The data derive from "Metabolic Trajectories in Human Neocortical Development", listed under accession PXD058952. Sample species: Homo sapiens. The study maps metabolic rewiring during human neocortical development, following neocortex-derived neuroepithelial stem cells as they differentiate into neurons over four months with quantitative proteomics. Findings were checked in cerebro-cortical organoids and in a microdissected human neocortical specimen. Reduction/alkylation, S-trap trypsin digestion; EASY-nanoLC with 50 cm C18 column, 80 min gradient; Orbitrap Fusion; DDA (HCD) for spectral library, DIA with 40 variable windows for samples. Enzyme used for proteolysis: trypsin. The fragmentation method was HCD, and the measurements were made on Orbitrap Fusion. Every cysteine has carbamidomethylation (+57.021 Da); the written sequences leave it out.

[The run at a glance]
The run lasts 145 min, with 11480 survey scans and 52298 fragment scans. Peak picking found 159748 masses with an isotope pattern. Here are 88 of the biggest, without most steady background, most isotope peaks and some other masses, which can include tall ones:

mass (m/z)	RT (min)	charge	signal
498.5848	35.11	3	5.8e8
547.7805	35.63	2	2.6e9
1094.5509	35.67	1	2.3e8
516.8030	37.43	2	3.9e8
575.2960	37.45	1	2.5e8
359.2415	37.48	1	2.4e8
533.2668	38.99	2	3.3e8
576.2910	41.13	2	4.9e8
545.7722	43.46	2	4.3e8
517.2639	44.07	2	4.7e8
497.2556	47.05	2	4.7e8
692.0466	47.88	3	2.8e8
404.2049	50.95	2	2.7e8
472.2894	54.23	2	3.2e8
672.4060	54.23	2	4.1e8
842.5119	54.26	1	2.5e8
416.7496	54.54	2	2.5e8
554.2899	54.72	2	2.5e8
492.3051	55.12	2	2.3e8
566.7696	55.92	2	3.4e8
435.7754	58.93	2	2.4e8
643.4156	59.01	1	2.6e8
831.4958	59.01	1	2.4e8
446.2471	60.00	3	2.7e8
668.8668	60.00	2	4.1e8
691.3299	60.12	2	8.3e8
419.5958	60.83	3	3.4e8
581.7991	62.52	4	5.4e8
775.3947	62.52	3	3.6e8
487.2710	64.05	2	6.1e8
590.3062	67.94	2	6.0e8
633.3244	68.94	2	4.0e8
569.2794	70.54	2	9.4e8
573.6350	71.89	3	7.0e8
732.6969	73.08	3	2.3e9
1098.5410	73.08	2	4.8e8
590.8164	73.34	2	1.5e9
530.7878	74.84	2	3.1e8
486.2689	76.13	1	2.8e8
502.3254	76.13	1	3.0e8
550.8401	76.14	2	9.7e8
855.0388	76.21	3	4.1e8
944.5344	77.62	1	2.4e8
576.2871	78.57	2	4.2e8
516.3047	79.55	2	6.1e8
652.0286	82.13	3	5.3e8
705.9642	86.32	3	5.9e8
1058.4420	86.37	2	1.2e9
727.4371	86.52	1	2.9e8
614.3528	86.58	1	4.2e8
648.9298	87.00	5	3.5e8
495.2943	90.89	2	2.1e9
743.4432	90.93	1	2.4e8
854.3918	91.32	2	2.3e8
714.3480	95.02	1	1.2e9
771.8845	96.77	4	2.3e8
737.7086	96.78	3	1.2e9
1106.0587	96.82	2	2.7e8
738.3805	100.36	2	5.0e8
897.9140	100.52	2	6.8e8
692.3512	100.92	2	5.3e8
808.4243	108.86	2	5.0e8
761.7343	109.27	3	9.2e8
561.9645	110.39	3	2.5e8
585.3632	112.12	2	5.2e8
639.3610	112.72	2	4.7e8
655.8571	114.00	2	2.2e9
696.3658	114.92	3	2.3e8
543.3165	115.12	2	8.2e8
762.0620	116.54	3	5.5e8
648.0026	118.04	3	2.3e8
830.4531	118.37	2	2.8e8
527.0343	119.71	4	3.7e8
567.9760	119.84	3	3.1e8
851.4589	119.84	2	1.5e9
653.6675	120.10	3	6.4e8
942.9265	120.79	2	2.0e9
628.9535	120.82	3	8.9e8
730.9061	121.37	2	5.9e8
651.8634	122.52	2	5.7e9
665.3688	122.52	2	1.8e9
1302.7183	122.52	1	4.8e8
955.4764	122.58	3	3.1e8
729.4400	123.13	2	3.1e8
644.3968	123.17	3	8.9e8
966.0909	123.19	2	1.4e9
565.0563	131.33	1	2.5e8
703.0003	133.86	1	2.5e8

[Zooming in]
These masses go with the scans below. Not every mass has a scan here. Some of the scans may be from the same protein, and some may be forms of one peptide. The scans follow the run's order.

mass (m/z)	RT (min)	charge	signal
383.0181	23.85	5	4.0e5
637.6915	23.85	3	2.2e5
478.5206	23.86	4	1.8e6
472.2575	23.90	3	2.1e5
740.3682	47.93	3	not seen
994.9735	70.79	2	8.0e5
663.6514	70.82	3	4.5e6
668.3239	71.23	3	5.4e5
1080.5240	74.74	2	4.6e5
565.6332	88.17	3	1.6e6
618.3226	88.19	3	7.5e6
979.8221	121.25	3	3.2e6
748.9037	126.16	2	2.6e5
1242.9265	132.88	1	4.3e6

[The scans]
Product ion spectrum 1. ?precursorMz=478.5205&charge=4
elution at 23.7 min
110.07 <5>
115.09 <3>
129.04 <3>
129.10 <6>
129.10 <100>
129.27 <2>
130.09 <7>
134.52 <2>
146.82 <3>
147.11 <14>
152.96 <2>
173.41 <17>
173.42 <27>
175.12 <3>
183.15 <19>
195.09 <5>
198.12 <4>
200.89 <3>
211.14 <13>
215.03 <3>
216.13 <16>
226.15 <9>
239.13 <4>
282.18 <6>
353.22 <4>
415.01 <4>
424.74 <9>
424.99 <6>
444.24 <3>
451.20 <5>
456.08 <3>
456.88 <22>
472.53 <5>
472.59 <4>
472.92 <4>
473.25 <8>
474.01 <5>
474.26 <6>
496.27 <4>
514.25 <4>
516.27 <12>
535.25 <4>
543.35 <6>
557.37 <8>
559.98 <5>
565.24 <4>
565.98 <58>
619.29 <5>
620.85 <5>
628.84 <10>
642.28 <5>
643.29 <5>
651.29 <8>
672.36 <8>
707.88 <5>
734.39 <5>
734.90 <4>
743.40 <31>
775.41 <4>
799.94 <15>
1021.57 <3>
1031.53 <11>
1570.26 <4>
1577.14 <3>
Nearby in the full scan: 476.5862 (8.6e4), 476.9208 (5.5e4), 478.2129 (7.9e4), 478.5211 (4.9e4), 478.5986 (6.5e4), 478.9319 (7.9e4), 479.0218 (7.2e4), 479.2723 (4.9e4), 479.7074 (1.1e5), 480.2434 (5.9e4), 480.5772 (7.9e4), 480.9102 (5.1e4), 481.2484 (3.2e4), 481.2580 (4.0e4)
Assignments: 147.11 (y1) | 565.24 (y5) | 1031.53 (y10) | 516.27 (y10 2+) | 628.84 (y12 2+) | 672.36 (y13 2+) | 707.88 (y14 2+) | 743.40 (y15 2+) | 799.94 (y16 2+) | 565.98 (y17 3+) | 424.74 (y17 4+) | 216.13 (b2) | 129.10 (y1-H2O) | 130.09 (y1-NH3) | 734.39 (y15-H2O 2+) | 198.12 (b2-H2O) | 474.01 (prec-H2O 4+) | 474.26 (prec-NH3 4+) | 282.18 (internal-PLA) | 353.22 (internal-PLAA) | 424.99 (y17 4+ isotope)
Candidate sequences:
  SKPLAASPKPAGLKESSDK 99%
Source protein: Microtubule-associated protein 1B (MAP1B, P46821)

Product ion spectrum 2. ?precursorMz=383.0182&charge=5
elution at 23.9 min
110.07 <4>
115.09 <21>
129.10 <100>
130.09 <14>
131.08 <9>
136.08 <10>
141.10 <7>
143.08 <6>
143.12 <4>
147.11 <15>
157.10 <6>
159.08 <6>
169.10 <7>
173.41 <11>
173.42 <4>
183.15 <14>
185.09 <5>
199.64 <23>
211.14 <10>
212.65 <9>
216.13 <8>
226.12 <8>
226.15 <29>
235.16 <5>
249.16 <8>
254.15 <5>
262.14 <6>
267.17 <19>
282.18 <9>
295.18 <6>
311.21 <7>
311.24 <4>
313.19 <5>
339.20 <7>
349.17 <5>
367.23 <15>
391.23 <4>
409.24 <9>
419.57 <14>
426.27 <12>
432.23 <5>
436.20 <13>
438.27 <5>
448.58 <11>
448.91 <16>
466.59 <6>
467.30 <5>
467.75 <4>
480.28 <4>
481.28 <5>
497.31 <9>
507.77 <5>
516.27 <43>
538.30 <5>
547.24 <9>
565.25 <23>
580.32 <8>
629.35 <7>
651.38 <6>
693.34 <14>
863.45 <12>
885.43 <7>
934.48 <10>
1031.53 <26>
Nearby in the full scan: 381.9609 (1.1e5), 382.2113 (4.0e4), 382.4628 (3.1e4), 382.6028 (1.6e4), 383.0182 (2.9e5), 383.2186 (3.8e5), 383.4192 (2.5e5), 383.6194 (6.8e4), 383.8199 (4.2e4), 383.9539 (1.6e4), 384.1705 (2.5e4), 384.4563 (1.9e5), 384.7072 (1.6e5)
The same neutral mass as scan 1, at another charge and at about the same time. Recurring here: scan 1's b2, y1, y5, y10 and y10 2+.
Assignments: 147.11 (y1) | 262.14 (y2) | 349.17 (y3) | 436.20 (y4) | 565.25 (y5) | 693.34 (y6) | 863.45 (y8) | 432.23 (y8 2+) | 934.48 (y9) | 467.75 (y9 2+) | 1031.53 (y10) | 516.27 (y10 2+) | 580.32 (y11 2+) | 419.57 (y12 3+) | 448.58 (y13 3+) | 216.13 (b2) | 313.19 (b3) | 157.10 (b3 2+) | 426.27 (b4) | 497.31 (b5) | 249.16 (b5 2+) | 129.10 (y1-H2O) | 130.09 (y1-NH3) | 547.24 (y5-H2O) | 295.18 (b3-H2O) | 409.24 (b4-NH3) | 480.28 (b5-NH3) | 115.09 (internal-AA-CO) | 131.08 (internal-AS-CO) | 141.10 (internal-PA-CO) | 143.08 (internal-AA) | 159.08 (internal-AS) | 169.10 (internal-PA) | 183.15 (internal-PL-CO) | 185.09 (internal-SP) | 211.14 (internal-PL) | 226.12 (internal-PAG) | 226.15 (internal-KP) | 282.18 (internal-PLA) | 339.20 (internal-PAGL) | 467.30 (internal-PAGLK) | 448.91 (y13 3+ isotope)
Candidate sequences:
  SKPLAASPKPAGLKESSDK 99%
Source protein: Microtubule-associated protein 1B (MAP1B, P46821)

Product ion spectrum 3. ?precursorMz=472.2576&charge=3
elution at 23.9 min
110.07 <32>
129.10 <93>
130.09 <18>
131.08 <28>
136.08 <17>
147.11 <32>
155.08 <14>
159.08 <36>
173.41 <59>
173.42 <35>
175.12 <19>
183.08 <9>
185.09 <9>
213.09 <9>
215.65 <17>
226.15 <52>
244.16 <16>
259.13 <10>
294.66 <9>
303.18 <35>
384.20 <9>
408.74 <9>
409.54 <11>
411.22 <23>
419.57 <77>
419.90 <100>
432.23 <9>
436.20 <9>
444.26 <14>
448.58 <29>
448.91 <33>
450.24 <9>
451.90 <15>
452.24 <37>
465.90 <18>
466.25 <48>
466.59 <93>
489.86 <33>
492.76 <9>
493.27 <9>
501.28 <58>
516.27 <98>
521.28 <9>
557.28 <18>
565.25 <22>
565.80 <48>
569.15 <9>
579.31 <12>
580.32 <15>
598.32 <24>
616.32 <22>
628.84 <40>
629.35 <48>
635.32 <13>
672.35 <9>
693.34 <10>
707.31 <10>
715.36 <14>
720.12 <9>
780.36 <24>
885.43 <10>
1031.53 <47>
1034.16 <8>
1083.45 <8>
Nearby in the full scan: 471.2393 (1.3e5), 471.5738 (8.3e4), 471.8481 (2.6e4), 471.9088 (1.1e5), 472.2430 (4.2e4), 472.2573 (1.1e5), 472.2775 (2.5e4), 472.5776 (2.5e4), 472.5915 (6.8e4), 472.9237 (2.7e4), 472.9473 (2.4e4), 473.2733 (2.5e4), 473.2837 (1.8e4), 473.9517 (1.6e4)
Compared with scan 1, this peptide measures about 496.30 Da lighter. Shared peaks include scan 1's y1, y5, y10, y10 2+, y12 2+ and y13 2+.
Assignments: 147.11 (y1) | 436.20 (y4) | 565.25 (y5) | 693.34 (y6) | 432.23 (y8 2+) | 1031.53 (y10) | 516.27 (y10 2+) | 580.32 (y11 2+) | 628.84 (y12 2+) | 419.57 (y12 3+) | 672.35 (y13 2+) | 448.58 (y13 3+) | 159.08 (b2) | 129.10 (y1-H2O) | 130.09 (y1-NH3) | 131.08 (a2) | 466.25 (prec-H2O 3+) | 419.90 (y12 3+ isotope) | 448.91 (y13 3+ isotope) | 629.35 (y12 2+ isotope)
Candidate sequences:
  ASPKPAGLKESSDK 99%
Source protein: Microtubule-associated protein 1B (MAP1B, P46821)

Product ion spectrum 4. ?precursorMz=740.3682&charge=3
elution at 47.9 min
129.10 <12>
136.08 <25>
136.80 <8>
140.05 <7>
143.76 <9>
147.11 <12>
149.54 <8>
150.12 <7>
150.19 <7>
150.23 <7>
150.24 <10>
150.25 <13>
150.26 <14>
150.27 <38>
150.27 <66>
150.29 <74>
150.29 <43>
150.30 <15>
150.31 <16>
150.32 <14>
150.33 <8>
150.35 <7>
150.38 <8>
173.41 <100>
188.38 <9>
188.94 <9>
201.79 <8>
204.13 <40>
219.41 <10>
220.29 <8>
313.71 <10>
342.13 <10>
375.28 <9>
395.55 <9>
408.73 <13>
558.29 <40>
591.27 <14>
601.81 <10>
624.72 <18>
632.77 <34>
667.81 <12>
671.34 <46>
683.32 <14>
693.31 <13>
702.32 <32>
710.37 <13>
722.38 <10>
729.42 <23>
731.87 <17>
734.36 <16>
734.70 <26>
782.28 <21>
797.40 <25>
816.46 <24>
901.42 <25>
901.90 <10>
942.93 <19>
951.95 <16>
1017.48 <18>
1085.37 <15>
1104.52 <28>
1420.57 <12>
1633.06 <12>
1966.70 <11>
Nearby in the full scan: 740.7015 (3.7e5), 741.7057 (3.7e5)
Assignments: 147.11 (y1) | 204.13 (y2) | 710.37 (y6) | 797.40 (y7) | 1017.48 (y9) | 1104.52 (y10) | 702.32 (y13 2+) | 729.42 (b6) | 816.46 (b7) | 408.73 (b7 2+) | 558.29 (b10 2+) | 601.81 (b11 2+) | 901.42 (b16 2+) | 951.95 (b17 2+) | 129.10 (y1-H2O) | 693.31 (y13-H2O 2+) | 942.93 (b17-H2O 2+) | 734.36 (prec-H2O 3+) | 734.70 (prec-NH3 3+) | 136.08 (Imm-Y)
Candidate sequences:
  IERTTKSPSDSGYSYETIGK 99%
Source protein: Microtubule-associated protein 1B (MAP1B, P46821)

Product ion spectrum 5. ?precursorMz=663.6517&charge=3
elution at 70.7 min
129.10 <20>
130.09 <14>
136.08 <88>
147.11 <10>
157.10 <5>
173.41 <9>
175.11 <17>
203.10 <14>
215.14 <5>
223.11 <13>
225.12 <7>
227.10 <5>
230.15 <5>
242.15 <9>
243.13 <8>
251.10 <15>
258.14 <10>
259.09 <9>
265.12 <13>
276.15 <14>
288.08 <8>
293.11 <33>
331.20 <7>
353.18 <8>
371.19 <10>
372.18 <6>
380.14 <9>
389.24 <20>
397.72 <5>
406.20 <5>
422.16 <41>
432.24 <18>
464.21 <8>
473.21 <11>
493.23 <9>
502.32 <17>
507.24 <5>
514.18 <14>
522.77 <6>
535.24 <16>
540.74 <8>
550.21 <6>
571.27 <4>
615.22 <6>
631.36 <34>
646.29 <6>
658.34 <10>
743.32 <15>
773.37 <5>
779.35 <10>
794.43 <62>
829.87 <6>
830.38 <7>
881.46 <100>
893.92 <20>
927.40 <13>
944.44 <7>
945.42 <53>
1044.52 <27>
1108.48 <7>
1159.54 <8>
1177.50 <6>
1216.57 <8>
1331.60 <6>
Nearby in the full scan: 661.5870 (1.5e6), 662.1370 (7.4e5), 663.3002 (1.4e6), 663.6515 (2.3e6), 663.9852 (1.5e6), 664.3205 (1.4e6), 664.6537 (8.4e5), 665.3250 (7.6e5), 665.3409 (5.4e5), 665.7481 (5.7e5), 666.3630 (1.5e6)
Assignments: 147.11 (y1) | 276.15 (y2) | 389.24 (y3) | 502.32 (y4) | 631.36 (y5) | 794.43 (y6) | 397.72 (y6 2+) | 881.46 (y7) | 1044.52 (y8) | 522.77 (y8 2+) | 1159.54 (y9) | 1216.57 (y10) | 1331.60 (y11) | 779.35 (y13 2+) | 829.87 (y14 2+) | 893.92 (y15 2+) | 944.44 (y16 2+) | 203.10 (b2) | 331.20 (b3) | 432.24 (b4) | 658.34 (b6) | 773.37 (b7) | 830.38 (b8) | 945.42 (b9) | 473.21 (b9 2+) | 1108.48 (b10) | 129.10 (y1-H2O) | 130.09 (y1-NH3) | 258.14 (y2-H2O) | 571.27 (y9-H2O 2+) | 157.10 (b3-H2O 2+) | 927.40 (b9-H2O) | 464.21 (b9-H2O 2+) | 1177.50 (b11-H2O) | 175.11 (a2) | 215.14 (internal-EI-CO) | 223.11 (internal-YS-CO) | 225.12 (internal-EI-H2O) | 227.10 (internal-PE) | 230.15 (internal-TK) | 243.13 (internal-EI) | 251.10 (internal-YS) | 265.12 (internal-YE-CO) | 288.08 (internal-DGD) | 293.11 (internal-YE) | 380.14 (internal-SYE) | 406.20 (internal-YEI) | 493.23 (internal-SYEI) | 514.18 (internal-PEDGD) | 136.08 (Imm-Y)
Candidate sequences:
  TTKTPEDGDYSYEIIEK 99%
Source protein: Microtubule-associated protein 1B (MAP1B, P46821)

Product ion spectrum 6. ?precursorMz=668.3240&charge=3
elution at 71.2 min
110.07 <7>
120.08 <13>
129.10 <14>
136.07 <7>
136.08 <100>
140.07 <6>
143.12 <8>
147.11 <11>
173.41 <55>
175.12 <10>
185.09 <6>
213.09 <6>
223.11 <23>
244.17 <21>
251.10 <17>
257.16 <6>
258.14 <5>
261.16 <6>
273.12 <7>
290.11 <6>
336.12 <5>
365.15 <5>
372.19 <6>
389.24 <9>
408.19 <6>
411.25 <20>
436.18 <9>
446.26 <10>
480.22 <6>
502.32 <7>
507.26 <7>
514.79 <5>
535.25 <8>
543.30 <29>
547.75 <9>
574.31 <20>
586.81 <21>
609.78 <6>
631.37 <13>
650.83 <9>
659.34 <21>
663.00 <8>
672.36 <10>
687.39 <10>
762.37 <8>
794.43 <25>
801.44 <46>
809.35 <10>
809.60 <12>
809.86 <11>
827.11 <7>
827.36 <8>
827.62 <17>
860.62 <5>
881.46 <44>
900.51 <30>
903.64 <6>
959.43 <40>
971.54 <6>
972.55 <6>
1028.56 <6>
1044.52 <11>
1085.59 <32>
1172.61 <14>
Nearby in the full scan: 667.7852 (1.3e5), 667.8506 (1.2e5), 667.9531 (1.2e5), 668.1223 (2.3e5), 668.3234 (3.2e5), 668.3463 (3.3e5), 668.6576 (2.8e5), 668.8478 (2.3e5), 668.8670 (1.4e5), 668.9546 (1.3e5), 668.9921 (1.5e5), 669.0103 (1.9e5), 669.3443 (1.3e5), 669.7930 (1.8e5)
Compared with scan 5, this peptide measures about 14.02 Da heavier. Recurring here: that scan's y1, y3, y4, y5, y6, y7 and y8. Shifted by that mass, divided by the ion's charge: scan 5's b4 to 446.26, b6 to 672.36, b9 to 959.43, b9 2+ to 480.22.
Assignments: 147.11 (y1) | 389.24 (y3) | 502.32 (y4) | 631.37 (y5) | 794.43 (y6) | 881.46 (y7) | 1044.52 (y8) | 446.26 (b4) | 672.36 (b6) | 959.43 (b9) | 480.22 (b9 2+) | 129.10 (y1-H2O) | 258.14 (y2-H2O) | 185.09 (b2-H2O) | 336.12 (internal-GDY) | 136.08 (Imm-Y)
Candidate sequences:
  TTK[Methyl]TPEDGDYSYEIIEK 85%
Source protein: Microtubule-associated protein 1B (MAP1B, P46821)

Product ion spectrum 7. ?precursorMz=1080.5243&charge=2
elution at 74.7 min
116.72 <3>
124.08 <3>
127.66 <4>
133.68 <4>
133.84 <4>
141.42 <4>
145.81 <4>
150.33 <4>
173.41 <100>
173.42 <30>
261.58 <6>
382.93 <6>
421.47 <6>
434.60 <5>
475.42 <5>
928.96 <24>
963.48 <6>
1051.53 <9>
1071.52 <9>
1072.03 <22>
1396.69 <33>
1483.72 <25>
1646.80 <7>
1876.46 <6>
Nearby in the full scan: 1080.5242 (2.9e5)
Assignments: 1051.53 (y10) | 1396.69 (y13) | 1483.72 (y14) | 1646.80 (y15) | 928.96 (y17 2+) | 963.48 (y18-H2O 2+) | 1071.52 (prec-H2O 2+) | 1072.03 (prec-NH3 2+)
Candidate sequences:
  ESSPLYSPTFSDSTSAVKEK 90%
Source protein: Microtubule-associated protein 1B (MAP1B, P46821)

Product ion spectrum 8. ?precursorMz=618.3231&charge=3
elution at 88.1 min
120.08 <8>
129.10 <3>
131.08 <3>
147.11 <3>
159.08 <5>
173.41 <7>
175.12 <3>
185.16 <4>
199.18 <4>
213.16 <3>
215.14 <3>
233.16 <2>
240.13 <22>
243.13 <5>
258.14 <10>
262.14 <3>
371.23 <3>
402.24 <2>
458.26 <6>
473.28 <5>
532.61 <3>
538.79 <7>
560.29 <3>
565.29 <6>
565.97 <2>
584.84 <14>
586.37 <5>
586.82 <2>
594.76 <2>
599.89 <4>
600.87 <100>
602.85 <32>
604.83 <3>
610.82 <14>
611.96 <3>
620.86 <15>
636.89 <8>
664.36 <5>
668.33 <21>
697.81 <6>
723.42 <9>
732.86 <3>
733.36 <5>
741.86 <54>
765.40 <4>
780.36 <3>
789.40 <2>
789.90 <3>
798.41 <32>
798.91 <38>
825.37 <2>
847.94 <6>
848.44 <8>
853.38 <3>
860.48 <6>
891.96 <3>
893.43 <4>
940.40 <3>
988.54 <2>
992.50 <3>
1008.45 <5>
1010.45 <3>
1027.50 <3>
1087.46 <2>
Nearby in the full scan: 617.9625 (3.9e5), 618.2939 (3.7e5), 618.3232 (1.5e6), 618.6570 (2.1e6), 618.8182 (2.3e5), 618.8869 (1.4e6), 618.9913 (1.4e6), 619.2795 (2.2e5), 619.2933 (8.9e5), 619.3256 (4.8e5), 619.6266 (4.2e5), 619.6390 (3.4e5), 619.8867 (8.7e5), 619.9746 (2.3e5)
Assignments: 175.12 (y1) | 402.24 (y3) | 473.28 (y4) | 586.37 (y5) | 723.42 (y6) | 860.48 (y7) | 988.54 (y8) | 560.29 (y9 2+) | 610.82 (y10 2+) | 668.33 (y11 2+) | 741.86 (y12 2+) | 798.41 (y13 2+) | 532.61 (y13 3+) | 847.94 (y14 2+) | 159.08 (b2) | 258.14 (b3) | 371.23 (b4) | 732.86 (y12-H2O 2+) | 733.36 (y12-NH3 2+) | 789.40 (y13-H2O 2+) | 789.90 (y13-NH3 2+) | 240.13 (b3-H2O) | 131.08 (a2) | 120.08 (Imm-F) | 798.91 (y13 2+ isotope) | 848.44 (y14 2+ isotope)
Candidate sequences:
  ASVLFDTMQHHLALNR 99%
Source protein: Microtubule-associated protein 1B (MAP1B, P46821)

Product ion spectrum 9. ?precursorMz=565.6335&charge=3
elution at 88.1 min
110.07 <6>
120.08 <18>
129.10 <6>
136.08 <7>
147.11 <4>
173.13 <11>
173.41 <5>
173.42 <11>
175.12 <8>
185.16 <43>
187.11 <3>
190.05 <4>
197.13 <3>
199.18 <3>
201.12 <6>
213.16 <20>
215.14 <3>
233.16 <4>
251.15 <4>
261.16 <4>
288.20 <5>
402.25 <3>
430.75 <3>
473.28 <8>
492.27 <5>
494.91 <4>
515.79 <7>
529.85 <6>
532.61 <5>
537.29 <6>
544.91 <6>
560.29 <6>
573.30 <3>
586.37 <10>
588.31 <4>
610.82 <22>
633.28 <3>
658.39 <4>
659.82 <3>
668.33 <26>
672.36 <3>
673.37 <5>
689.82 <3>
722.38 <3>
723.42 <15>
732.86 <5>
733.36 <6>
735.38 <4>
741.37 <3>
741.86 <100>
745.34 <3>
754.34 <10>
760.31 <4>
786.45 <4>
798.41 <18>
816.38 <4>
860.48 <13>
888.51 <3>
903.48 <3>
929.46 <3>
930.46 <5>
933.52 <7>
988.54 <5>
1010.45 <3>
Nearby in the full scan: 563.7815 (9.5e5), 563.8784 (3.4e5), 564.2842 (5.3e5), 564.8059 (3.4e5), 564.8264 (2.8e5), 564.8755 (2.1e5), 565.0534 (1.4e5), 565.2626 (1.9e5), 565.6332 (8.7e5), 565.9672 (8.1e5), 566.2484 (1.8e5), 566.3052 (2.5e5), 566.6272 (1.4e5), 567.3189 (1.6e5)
Against scan 8, this peptide measures about 158.07 Da lighter. The two peak together, so the shorter may have broken off the longer in the ion source. Recurring here: that scan's y7, y8, y9 2+, y10 2+, y11 2+, y12 2+, y13 2+ and y13 3+. Moved by the same mass: scan 8's b4 to 213.16 (b2 here).
Assignments: 175.12 (y1) | 402.25 (y3) | 473.28 (y4) | 586.37 (y5) | 723.42 (y6) | 860.48 (y7) | 430.75 (y7 2+) | 988.54 (y8) | 560.29 (y9 2+) | 610.82 (y10 2+) | 668.33 (y11 2+) | 741.86 (y12 2+) | 494.91 (y12 3+) | 798.41 (y13 2+) | 532.61 (y13 3+) | 213.16 (b2) | 659.82 (y11-NH3 2+) | 732.86 (y12-H2O 2+) | 733.36 (y12-NH3 2+) | 185.16 (a2) | 233.16 (internal-LF-CO) | 251.15 (internal-HL) | 261.16 (internal-LF) | 110.07 (Imm-H) | 120.08 (Imm-F)
Candidate sequences:
  VLFDTMQHHLALNR 99%
Source protein: Microtubule-associated protein 1B (MAP1B, P46821)

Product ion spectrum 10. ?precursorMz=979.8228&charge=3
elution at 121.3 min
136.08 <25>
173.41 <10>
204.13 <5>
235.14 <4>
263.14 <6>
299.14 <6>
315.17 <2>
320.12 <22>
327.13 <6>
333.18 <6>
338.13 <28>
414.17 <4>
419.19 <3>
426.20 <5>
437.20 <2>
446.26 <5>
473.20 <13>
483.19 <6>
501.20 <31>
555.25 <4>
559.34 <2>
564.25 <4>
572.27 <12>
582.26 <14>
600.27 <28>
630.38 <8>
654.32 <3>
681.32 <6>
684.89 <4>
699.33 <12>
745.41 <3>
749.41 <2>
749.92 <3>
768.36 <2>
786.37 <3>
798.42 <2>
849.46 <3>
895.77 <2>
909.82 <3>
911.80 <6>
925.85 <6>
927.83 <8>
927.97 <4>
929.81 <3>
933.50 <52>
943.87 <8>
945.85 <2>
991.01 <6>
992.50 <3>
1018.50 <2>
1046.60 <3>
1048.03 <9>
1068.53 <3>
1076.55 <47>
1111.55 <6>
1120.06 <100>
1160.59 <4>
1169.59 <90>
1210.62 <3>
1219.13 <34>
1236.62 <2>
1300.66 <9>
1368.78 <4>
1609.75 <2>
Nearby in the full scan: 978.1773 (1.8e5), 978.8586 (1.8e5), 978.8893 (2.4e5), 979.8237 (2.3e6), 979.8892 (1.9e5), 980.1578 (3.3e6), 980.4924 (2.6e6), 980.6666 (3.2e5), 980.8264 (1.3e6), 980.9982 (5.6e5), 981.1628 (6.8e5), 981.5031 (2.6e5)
Assignments: 204.13 (y2) | 333.18 (y3) | 446.26 (y4) | 559.34 (y5) | 630.38 (y6) | 745.41 (y7) | 1368.78 (y13) | 684.89 (y13 2+) | 749.41 (y14 2+) | 849.46 (y16 2+) | 933.50 (y18 2+) | 991.01 (y19 2+) | 1048.03 (y20 2+) | 1076.55 (y21 2+) | 1120.06 (y22 2+) | 1169.59 (y23 2+) | 1219.13 (y24 2+) | 1300.66 (y25 2+) | 338.13 (b3) | 501.20 (b4) | 600.27 (b5) | 699.33 (b6) | 786.37 (b7) | 315.17 (y3-H2O) | 1111.55 (y22-NH3 2+) | 1160.59 (y23-H2O 2+) | 1210.62 (y24-NH3 2+) | 320.12 (b3-H2O) | 483.19 (b4-H2O) | 582.26 (b5-H2O) | 681.32 (b6-H2O) | 768.36 (b7-H2O) | 473.20 (a4) | 572.27 (a5) | 235.14 (internal-YV-CO) | 263.14 (internal-YV) | 299.14 (internal-YY-CO) | 327.13 (internal-YY) | 414.17 (internal-SYY) | 426.20 (internal-YYV) | 136.08 (Imm-Y) | 749.92 (y14 2+ isotope)
Candidate sequences:
  SSYYVVSGNDPAAEEPSRAVLDALLEGK 99%
Source protein: Microtubule-associated protein 1B (MAP1B, P46821)

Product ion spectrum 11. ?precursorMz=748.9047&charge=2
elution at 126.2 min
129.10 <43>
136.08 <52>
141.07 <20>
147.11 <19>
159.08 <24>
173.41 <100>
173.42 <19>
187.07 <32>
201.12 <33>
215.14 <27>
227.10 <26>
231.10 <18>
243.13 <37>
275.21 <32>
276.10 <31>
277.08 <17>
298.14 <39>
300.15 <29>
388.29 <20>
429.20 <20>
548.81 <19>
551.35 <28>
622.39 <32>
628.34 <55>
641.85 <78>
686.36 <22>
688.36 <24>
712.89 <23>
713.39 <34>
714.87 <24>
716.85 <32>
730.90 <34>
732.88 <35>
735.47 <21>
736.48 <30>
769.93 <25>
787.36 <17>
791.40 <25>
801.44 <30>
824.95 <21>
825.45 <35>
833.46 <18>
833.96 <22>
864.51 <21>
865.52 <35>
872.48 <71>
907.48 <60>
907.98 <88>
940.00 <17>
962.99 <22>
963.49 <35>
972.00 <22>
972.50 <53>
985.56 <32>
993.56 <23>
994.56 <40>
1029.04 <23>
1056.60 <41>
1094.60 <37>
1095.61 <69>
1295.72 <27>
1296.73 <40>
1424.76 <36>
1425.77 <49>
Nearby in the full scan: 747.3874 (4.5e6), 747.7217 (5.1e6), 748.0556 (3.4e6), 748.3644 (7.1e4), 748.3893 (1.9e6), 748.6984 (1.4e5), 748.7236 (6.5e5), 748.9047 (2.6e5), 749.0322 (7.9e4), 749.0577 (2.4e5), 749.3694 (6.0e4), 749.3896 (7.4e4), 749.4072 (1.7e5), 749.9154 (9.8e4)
Assignments: 147.11 (y1) | 688.36 (y6) | 801.44 (y7) | 872.48 (y8) | 985.56 (y9) | 1056.60 (y10) | 641.85 (y12 2+) | 129.10 (y1-H2O)
Candidate sequences:
  VDPEALAIEQNLGK 90%
Source protein: Microtubule-associated protein 1B (MAP1B, P46821)

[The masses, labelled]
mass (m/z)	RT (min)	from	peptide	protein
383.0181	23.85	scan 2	SKPLAASPKPAGLKESSDK	MAP1B
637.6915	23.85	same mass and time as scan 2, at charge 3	SKPLAASPKPAGLKESSDK	MAP1B
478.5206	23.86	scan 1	SKPLAASPKPAGLKESSDK	MAP1B
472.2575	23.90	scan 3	ASPKPAGLKESSDK	MAP1B
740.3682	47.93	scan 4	IERTTKSPSDSGYSYETIGK	MAP1B
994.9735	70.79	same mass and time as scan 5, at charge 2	TTKTPEDGDYSYEIIEK	MAP1B
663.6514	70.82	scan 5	TTKTPEDGDYSYEIIEK	MAP1B
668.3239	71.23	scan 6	TTK[Methyl]TPEDGDYSYEIIEK	MAP1B
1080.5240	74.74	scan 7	ESSPLYSPTFSDSTSAVKEK	MAP1B
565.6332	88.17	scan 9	VLFDTMQHHLALNR	MAP1B
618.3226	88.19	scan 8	ASVLFDTMQHHLALNR	MAP1B
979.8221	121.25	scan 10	SSYYVVSGNDPAAEEPSRAVLDALLEGK	MAP1B
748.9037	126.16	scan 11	VDPEALAIEQNLGK	MAP1B
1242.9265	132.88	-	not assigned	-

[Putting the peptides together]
- Scans 1, 2, 3, 4, 5, 6, 7, 8, 9, 10 and 11: 9 peptides of Microtubule-associated protein 1B (MAP1B, P46821). These scans cover residues 1791-1810, 1834-1849, 1909-1945, 2220-2233, 2265-2283 and 2382-2409 of its 2468 residues.